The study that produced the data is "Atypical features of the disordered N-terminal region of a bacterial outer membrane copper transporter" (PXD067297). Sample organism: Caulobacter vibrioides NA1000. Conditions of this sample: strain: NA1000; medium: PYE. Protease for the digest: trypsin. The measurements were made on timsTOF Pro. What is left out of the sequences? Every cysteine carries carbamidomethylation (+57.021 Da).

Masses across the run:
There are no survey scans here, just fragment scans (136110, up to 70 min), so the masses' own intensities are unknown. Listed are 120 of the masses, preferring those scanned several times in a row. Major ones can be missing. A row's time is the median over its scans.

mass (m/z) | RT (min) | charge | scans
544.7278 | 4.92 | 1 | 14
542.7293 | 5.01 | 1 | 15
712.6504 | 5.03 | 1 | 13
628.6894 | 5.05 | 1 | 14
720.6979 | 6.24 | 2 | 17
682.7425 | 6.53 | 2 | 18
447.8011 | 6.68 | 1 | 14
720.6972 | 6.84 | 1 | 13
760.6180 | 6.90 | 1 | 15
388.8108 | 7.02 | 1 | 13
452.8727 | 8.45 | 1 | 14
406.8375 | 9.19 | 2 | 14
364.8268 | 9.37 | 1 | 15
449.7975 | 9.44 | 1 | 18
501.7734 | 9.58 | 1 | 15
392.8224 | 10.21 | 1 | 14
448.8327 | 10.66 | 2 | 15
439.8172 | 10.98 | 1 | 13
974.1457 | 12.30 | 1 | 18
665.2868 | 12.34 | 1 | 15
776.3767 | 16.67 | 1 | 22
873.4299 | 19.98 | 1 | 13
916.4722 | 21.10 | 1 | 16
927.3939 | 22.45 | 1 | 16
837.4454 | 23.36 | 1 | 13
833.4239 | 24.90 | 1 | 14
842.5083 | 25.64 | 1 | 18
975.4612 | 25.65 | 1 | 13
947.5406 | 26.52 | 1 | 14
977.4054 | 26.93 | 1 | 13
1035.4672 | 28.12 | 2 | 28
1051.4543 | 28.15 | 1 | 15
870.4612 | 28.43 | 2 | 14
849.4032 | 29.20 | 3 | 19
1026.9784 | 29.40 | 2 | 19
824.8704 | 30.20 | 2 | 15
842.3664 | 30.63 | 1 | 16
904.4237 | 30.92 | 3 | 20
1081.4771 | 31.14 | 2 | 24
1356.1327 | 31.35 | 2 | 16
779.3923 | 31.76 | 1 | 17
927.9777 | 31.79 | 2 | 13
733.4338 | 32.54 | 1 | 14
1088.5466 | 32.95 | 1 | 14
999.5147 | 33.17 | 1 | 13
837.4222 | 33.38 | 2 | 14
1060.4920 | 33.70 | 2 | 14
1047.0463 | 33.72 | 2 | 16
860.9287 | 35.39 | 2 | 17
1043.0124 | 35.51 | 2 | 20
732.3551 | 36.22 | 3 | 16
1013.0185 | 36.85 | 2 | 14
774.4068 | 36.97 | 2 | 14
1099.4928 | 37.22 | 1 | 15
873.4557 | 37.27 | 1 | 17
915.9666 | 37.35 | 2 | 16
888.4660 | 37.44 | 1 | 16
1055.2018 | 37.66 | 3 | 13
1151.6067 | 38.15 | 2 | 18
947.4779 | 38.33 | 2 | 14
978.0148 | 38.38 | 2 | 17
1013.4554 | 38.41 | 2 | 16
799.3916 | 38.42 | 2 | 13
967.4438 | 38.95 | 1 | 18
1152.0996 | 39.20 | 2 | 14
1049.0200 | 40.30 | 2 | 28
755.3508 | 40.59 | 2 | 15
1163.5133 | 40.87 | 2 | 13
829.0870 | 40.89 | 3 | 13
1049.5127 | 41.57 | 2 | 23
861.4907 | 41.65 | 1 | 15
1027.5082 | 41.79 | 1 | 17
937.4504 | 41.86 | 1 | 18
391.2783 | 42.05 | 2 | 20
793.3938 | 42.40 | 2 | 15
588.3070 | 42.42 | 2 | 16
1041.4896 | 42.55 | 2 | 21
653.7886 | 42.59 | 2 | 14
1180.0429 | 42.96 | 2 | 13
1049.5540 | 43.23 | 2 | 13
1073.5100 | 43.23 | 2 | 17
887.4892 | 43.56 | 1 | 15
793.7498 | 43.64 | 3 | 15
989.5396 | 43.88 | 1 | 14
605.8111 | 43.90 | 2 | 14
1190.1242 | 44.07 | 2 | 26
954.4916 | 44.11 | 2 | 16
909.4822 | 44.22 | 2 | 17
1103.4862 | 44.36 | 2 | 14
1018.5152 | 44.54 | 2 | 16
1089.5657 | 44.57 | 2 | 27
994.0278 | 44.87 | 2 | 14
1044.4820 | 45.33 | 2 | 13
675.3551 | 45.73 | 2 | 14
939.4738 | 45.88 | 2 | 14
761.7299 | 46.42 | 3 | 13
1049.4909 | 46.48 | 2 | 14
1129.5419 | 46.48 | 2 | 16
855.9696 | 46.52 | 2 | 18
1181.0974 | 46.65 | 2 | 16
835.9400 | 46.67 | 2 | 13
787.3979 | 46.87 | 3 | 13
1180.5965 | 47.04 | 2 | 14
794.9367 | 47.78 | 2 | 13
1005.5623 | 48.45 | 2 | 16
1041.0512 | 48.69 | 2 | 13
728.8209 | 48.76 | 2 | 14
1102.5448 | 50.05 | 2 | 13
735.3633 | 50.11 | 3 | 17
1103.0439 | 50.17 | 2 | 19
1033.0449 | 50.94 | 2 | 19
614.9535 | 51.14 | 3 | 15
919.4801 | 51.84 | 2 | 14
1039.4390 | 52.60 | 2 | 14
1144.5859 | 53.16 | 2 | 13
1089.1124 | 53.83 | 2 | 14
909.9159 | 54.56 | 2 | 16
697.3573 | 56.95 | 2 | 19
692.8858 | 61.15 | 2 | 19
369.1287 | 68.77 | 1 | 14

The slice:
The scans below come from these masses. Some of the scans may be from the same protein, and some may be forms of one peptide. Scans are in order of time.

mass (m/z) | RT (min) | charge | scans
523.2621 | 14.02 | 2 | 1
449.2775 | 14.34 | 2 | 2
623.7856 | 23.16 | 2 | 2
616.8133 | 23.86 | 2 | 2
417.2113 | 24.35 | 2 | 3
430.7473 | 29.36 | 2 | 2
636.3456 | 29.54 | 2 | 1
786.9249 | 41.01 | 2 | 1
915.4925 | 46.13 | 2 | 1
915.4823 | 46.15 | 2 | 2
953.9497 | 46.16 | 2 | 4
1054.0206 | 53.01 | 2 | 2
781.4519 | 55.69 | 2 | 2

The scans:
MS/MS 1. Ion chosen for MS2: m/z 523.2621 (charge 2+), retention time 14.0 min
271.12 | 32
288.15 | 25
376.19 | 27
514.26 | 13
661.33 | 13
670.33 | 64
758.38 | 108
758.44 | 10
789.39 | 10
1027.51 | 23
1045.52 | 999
First choice: MRPAVDGGSR
Match probability: 0.90
Other contenders: none
Annotated peaks: 376.19: y4, 661.33: y7, 758.38: y8, 288.15: b2, 670.33: b6, 271.12: b2-NH3, 514.26: precursor-H2O^2, 1045.52: precursor

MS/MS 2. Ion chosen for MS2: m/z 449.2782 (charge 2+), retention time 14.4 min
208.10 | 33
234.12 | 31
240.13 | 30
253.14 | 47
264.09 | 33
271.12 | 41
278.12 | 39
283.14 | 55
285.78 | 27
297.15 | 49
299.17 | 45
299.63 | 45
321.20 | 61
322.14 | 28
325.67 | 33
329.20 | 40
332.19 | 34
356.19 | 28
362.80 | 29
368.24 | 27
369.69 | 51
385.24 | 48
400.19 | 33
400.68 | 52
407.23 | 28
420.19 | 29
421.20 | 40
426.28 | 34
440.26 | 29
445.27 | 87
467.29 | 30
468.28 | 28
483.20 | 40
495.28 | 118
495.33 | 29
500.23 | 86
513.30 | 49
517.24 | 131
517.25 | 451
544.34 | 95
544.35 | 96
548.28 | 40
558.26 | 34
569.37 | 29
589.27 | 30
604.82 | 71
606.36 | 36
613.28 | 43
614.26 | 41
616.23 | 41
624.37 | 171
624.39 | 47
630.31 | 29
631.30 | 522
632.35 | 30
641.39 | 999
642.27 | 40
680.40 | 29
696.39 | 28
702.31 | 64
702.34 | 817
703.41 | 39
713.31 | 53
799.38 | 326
First choice: AGKPVLGQK
Match probability: 0.98
Other contenders: none
Annotated peaks: 332.19: y3, 445.27: y4, 544.35: y5, 641.39: y6, 321.20: y6^2, 385.24: y7^2, 624.37: y6-NH3, 240.13: b3-NH3, 606.36: b7-NH3, 440.26: precursor-H2O^2, 495.28: internal PVLGQ

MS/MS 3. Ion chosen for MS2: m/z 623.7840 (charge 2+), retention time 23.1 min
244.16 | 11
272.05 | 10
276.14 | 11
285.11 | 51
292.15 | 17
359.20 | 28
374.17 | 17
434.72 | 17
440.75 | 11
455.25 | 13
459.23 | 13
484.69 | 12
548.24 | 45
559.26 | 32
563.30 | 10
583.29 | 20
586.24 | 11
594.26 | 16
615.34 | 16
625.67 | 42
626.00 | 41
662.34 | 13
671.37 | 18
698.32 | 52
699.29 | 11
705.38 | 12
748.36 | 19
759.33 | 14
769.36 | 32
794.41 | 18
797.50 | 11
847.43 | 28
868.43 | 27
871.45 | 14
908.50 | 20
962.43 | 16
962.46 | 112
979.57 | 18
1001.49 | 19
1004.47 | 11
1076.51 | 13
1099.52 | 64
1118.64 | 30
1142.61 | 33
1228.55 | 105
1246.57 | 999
First choice: RFEDLSVDHE
Match probability: 0.90
Other contenders: none
Annotated peaks: 586.24: y5, 548.24: b4, 748.36: b6, 847.43: b7, 962.46: b8, 1099.52: b9, 1246.57: precursor

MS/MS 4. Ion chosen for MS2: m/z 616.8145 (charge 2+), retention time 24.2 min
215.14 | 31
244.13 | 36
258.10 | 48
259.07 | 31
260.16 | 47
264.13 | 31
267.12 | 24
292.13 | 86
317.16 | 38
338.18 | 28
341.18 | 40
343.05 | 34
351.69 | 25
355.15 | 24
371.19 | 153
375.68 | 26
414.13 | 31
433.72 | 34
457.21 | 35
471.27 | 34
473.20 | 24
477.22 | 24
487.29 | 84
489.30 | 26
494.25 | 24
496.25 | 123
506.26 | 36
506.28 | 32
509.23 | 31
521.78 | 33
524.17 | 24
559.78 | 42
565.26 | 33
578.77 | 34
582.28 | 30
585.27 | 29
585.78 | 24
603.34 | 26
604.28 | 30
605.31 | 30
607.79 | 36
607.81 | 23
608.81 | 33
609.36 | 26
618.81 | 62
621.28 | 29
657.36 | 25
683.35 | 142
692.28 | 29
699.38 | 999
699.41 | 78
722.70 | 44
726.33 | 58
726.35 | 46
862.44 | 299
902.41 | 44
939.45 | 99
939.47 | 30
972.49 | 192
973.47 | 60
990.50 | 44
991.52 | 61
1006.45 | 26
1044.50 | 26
First choice: LEQYPDQLAR
Match probability: 0.90
Other contenders: none
Annotated peaks: 487.29: y4, 699.38: y6, 862.44: y7, 990.50: y8, 371.19: b3, 341.18: y6-H2O^2, 972.49: y8-H2O, 973.47: y8-NH3, 215.14: a2, 607.81: precursor-H2O^2, 264.13: internal QY-CO, 292.13: internal QY

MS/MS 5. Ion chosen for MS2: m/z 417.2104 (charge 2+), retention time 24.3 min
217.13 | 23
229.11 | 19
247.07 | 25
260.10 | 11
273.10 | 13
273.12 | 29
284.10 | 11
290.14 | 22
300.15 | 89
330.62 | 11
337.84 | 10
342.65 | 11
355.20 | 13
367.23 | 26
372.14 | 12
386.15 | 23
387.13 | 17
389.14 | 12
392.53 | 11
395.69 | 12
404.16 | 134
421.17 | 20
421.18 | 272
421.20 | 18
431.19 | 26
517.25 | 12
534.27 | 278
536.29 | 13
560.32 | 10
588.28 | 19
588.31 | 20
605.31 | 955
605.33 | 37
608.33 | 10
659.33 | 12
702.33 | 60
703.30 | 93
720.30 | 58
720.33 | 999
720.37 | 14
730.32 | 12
First choice: LDALMDR
Match probability: 0.99
Other contenders: none
Annotated peaks: 290.14: y2, 421.18: y3, 534.27: y4, 605.31: y5, 720.33: y6, 229.11: b2, 300.15: b3, 273.12: y2-NH3, 404.16: y3-NH3, 588.28: y5-NH3, 702.33: y6-H2O, 703.30: y6-NH3

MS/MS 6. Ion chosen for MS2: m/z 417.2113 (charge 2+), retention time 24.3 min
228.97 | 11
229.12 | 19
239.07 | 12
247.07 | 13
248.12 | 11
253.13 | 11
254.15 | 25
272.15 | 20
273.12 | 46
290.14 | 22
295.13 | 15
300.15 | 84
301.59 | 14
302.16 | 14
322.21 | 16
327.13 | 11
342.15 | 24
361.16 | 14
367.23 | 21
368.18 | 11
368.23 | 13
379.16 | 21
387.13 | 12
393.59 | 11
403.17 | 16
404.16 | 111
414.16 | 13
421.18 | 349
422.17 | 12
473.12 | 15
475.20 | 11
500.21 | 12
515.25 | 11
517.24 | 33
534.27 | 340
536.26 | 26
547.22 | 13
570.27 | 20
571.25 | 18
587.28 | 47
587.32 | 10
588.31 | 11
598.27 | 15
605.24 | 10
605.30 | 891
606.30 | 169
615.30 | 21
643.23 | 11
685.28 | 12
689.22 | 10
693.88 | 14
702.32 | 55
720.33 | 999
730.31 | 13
Same precursor as scan 5 and at about the same time. Recurring here: that scan's b2, b3, y2, y3, y4, y5 and y6.
First choice: LDALMDR
Match probability: 0.99
Other contenders: none
Annotated peaks: 290.14: y2, 421.18: y3, 534.27: y4, 605.30: y5, 720.33: y6, 229.12: b2, 300.15: b3, 273.12: y2-NH3, 403.17: y3-H2O, 404.16: y3-NH3, 517.24: y4-NH3, 702.32: y6-H2O, 272.15: a3, 247.07: internal MD

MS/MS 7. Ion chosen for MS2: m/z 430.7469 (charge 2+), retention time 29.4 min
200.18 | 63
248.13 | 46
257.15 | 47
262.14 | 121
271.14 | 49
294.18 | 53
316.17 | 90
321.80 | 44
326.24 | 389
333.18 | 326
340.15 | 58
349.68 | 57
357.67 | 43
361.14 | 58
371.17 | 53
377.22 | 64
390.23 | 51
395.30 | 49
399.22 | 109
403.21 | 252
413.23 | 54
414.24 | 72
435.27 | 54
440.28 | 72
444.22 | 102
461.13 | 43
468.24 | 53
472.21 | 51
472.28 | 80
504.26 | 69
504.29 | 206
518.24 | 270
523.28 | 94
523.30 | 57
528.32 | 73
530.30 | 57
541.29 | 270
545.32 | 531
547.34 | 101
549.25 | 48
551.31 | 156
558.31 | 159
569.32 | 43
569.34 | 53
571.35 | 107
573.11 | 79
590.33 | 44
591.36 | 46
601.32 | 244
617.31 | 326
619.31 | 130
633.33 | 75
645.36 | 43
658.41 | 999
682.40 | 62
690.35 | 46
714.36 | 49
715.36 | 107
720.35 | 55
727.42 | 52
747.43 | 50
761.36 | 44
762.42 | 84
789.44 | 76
First choice: AMLLVADK
Match probability: 0.95
Other contenders: none
Annotated peaks: 262.14: y2, 333.18: y3, 545.32: y5, 658.41: y6, 789.44: y7, 316.17: b3, 528.32: b5, 414.24: y4-H2O, 326.24: internal LLV, 399.22: internal LVAD

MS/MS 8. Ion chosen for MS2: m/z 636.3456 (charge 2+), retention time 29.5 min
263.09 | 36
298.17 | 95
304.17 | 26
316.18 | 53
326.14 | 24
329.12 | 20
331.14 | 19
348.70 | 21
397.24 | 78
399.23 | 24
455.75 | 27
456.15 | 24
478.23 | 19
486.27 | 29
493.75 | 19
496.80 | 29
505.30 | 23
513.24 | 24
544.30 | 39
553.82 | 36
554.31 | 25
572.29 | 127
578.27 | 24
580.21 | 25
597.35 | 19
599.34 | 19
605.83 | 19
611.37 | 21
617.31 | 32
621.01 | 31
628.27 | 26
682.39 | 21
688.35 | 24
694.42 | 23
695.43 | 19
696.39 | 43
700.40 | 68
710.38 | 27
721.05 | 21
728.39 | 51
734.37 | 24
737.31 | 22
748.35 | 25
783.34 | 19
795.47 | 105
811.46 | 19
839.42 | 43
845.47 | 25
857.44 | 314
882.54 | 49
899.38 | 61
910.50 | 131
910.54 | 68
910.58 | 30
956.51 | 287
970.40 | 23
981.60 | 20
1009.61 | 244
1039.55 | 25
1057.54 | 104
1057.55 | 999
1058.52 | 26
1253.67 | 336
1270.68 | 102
First choice: TITVERPLVDE
Match probability: 0.99
Other contenders: none
Annotated peaks: 263.09: y2, 572.29: y5, 728.39: y6, 857.44: y7, 956.51: y8, 1057.55: y9, 316.18: b3, 544.30: b5, 700.40: b6, 399.23: b7^2, 910.54: b8, 1009.61: b9, 505.30: b9^2, 710.38: y6-H2O, 839.42: y7-H2O, 1039.55: y9-H2O, 298.17: b3-H2O, 397.24: b4-H2O, 682.39: b6-H2O, 496.80: b9-NH3^2, 553.82: b10-H2O^2, 554.31: b10-NH3^2, 882.54: a8, 486.27: internal TVER

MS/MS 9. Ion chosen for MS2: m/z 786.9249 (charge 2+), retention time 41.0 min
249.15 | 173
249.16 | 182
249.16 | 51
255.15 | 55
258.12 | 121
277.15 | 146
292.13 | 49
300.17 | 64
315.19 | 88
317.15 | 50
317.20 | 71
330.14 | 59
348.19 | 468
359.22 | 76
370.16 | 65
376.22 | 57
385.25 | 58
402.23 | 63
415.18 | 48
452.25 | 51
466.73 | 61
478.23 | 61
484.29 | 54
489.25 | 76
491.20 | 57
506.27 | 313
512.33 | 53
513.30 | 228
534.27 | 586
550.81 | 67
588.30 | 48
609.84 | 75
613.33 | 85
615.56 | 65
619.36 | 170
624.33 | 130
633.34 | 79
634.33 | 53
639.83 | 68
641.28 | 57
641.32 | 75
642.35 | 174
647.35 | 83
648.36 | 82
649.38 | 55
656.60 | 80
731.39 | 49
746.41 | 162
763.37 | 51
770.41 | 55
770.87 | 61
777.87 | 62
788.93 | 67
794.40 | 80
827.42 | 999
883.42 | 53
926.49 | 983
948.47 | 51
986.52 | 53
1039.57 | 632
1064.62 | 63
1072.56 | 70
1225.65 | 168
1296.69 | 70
First choice: IYAWIVGQEPTPAK
Match probability: 0.99
Other contenders: none
Annotated peaks: 513.30: y5, 642.35: y6, 770.41: y7, 827.42: y8, 926.49: y9, 1039.57: y10, 1225.65: y11, 613.33: y11^2, 1296.69: y12, 277.15: b2, 348.19: b3, 534.27: b4, 647.35: b5, 746.41: b6, 624.33: y6-H2O, 249.16: a2, 506.27: a4, 619.36: a5

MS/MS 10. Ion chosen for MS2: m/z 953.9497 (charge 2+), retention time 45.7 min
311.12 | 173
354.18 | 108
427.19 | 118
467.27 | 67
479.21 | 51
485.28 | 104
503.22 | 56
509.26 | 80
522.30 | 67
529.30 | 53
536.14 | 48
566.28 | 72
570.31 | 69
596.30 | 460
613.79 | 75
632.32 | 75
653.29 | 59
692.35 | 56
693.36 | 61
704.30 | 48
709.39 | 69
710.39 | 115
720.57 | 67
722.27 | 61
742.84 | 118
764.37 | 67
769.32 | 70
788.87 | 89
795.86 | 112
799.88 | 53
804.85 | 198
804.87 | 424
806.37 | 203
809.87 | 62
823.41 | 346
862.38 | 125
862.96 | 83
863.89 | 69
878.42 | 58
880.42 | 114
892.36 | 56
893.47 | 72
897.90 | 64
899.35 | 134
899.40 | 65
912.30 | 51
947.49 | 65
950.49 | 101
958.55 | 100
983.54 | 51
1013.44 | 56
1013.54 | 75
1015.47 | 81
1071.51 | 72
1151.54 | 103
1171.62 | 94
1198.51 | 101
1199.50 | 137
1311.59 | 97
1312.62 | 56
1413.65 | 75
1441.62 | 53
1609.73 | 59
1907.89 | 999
First choice: LANPAELDALMDRDAYE
Match probability: 0.99
Other contenders: none
Annotated peaks: 311.12: y2, 653.29: y5, 899.35: y7, 1198.51: y10, 1311.59: y11, 804.87: y14^2, 467.27: b5, 596.30: b6, 709.39: b7, 880.42: b16^2, 795.86: y14-H2O^2, 692.35: b7-NH3, 878.42: b9-NH3, 354.18: internal ANPA, 1199.50: y10 M+1

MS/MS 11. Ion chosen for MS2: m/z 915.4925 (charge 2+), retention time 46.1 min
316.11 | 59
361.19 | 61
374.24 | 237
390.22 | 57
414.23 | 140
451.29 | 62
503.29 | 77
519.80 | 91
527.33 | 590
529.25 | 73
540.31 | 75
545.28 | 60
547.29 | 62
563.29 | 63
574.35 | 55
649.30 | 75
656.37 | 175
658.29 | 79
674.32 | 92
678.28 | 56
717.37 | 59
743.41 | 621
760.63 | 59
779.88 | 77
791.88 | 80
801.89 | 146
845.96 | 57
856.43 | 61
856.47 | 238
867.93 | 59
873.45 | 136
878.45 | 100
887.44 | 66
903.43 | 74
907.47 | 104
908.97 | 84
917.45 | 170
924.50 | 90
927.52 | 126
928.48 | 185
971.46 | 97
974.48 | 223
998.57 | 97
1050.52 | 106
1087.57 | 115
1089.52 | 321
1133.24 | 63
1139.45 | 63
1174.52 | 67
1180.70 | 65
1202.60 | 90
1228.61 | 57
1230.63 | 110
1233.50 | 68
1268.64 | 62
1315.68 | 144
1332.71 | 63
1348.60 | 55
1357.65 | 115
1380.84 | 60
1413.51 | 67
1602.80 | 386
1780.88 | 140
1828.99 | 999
First choice: LIFVEDDAALSEPGVVR
Match probability: 0.90
Other contenders: none
Annotated peaks: 527.33: y5, 656.37: y6, 743.41: y7, 856.47: y8, 927.52: y9, 998.57: y10, 1228.61: y12, 1357.65: y13, 374.24: b3, 717.37: b6, 903.43: b8, 974.48: b9, 1087.57: b10

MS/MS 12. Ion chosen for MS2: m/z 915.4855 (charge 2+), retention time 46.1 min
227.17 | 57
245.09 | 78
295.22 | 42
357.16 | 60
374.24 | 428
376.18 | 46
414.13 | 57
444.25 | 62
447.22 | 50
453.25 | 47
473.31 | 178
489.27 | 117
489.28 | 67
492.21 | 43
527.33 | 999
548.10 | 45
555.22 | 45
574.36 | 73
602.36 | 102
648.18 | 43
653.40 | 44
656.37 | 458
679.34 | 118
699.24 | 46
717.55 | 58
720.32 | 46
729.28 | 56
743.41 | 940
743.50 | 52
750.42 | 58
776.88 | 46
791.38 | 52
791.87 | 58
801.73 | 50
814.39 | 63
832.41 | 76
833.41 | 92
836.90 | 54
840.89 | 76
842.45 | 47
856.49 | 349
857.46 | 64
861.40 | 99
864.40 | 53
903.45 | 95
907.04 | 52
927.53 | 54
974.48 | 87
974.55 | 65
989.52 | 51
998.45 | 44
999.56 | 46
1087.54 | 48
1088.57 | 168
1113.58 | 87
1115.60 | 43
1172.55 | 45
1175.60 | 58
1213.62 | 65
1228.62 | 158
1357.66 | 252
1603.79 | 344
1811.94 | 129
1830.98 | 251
The same precursor as scan 11 and at about the same time. Shared peaks include scan 11's b9, y5, y6, y7, y8, y9, y12 and y13.
First choice: LIFVEDDAALSEPGVVR
Match probability: 0.99
Other contenders: none
Annotated peaks: 527.33: y5, 656.37: y6, 743.41: y7, 856.49: y8, 927.53: y9, 1113.58: y11, 1228.62: y12, 1357.66: y13, 679.34: y13^2, 1603.79: y15, 227.17: b2, 374.24: b3, 473.31: b4, 602.36: b5, 832.41: b7, 903.45: b8, 974.48: b9, 814.39: b7-H2O, 574.36: a5, 376.18: internal FVE

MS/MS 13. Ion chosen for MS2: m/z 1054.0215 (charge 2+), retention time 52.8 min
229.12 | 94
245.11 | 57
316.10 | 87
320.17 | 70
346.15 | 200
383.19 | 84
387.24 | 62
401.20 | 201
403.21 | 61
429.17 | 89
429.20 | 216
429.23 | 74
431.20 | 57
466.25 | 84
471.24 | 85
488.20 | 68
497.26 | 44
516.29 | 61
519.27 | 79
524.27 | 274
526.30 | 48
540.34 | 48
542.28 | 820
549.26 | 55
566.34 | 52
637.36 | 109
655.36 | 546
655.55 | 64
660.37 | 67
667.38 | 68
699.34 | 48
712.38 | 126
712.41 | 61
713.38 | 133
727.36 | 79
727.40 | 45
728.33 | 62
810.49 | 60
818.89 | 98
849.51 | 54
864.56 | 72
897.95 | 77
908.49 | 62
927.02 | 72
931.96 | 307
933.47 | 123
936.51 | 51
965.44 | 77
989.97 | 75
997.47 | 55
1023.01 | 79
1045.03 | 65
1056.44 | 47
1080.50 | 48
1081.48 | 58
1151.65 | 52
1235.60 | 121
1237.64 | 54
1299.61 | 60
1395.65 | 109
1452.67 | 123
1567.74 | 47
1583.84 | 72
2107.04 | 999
First choice: EADLILGPFADTHGPNLTPE
Match probability: 0.90
Other contenders: none
Annotated peaks: 727.36: y7, 1080.50: y10, 1395.65: y13, 1452.67: y14, 429.20: b4, 542.28: b5, 655.36: b6, 712.38: b7, 931.96: b18^2, 524.27: b5-H2O, 637.36: b6-H2O, 1045.03: precursor-H2O^2, 2107.04: precursor

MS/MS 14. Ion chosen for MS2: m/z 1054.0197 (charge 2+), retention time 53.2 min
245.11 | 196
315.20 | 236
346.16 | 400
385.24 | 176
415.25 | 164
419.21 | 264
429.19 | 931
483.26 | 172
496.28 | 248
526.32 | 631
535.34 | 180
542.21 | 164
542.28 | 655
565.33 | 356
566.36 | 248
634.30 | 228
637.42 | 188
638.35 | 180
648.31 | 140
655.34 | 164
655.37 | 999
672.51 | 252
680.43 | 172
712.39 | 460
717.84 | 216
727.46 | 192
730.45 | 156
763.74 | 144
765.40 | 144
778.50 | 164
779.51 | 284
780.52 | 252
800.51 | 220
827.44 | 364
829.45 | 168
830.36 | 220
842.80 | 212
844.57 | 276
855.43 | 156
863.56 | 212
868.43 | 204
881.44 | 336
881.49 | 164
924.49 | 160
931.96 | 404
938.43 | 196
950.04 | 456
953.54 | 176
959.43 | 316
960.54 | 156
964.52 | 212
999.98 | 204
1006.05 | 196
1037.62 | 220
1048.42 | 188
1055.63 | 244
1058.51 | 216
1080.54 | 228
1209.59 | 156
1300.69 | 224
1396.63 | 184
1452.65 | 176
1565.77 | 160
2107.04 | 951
First choice: EADLILGPFADTHGPNLTPE
Match probability: 0.50
Other contenders: none
Annotated peaks: 245.11: y2, 346.16: y3, 1452.65: y14, 1565.77: y15, 429.19: b4, 542.28: b5, 655.37: b6, 712.39: b7, 881.44: b17^2, 931.96: b18^2, 717.84: y14-H2O^2, 2107.04: precursor

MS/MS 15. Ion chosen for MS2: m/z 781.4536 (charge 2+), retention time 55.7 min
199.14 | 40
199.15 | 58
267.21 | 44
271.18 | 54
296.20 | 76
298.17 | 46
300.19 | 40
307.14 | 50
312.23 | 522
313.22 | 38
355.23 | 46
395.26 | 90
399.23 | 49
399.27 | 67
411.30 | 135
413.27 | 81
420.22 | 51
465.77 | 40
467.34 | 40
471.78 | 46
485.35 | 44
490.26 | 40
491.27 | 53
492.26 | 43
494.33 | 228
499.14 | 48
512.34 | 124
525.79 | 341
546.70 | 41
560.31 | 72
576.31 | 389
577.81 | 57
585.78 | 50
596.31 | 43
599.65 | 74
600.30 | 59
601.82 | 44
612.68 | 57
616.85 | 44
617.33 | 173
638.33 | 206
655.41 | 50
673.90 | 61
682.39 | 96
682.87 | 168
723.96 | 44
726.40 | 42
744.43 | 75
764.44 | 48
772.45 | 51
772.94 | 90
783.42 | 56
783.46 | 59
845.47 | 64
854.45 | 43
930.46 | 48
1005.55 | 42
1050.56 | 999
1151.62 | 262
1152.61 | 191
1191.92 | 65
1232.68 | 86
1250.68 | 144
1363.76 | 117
First choice: VVLVTPTTLFALCK
Match probability: 0.99
Other contenders: none
Annotated peaks: 307.14: y2, 491.27: y4, 638.33: y5, 1050.56: y9, 525.79: y9^2, 1151.62: y10, 576.31: y10^2, 1250.68: y11, 1363.76: y12, 682.39: y12^2, 199.14: b2, 312.23: b3, 411.30: b4, 512.34: b5, 1232.68: y11-H2O, 616.85: y11-H2O^2, 617.33: y11-NH3^2, 494.33: b5-H2O, 772.45: precursor-H2O^2, 772.94: precursor-NH3^2, 399.23: internal VTPT, 560.31: internal PTTLF

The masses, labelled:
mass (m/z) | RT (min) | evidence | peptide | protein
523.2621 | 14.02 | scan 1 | MRPAVDGGSR | site-specific DNA-methyltransferase (adenine-specific) (A0A0H3C6A9)
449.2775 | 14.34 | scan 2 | AGKPVLGQK | site-specific DNA-methyltransferase (adenine-specific) (A0A0H3C6A9)
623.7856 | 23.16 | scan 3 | RFEDLSVDHE | DNA recombination protein RmuC homolog (A0A0H3C465)
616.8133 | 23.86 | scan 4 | LEQYPDQLAR | hslV
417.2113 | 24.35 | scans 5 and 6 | LDALMDR | gcvH
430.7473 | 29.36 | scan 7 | AMLLVADK | hslV
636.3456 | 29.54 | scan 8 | TITVERPLVDE | site-specific DNA-methyltransferase (adenine-specific) (A0A0H3C6A9)
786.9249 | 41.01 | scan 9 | IYAWIVGQEPTPAK | FAD assembly factor SdhE (A0A0H3CAN3)
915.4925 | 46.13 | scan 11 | LIFVEDDAALSEPGVVR | site-specific DNA-methyltransferase (adenine-specific) (A0A0H3C6A9)
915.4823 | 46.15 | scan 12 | LIFVEDDAALSEPGVVR | site-specific DNA-methyltransferase (adenine-specific) (A0A0H3C6A9)
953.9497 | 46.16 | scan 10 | LANPAELDALMDRDAYE | gcvH
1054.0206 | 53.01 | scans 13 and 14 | EADLILGPFADTHGPNLTPE | FAD assembly factor SdhE (A0A0H3CAN3)
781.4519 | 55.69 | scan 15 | VVLVTPTTLFALCK | DNA recombination protein RmuC homolog (A0A0H3C465)

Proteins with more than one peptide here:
- Scans 1, 2, 8, 11 and 12: 4 peptides of site-specific DNA-methyltransferase (adenine-specific) (CCNA_00656, A0A0H3C6A9). These scans cover residues 188-204, 333-342 and 501-520 of its 611 residues.
- Scans 3 and 15: 2 peptides of DNA recombination protein RmuC homolog (CCNA_00272, A0A0H3C465). These scans cover residues 303-316 and 383-392 of its 429 residues.
- Scans 4 and 7: 2 peptides of ATP-dependent protease subunit HslV (hslV, Q9A239). These scans cover residues 77-86 and 106-113 of its 188 residues.
- Scans 5, 6 and 10: 2 peptides of Glycine cleavage system H protein (gcvH, B8H4V5). These scans cover residues 99-115 of its 121 residues.
- Scans 9 and 13: 2 peptides of FAD assembly factor SdhE (CCNA_01921, A0A0H3CAN3). These scans cover residues 23-42 and 58-71 of its 97 residues. Scan 14 may belong here too.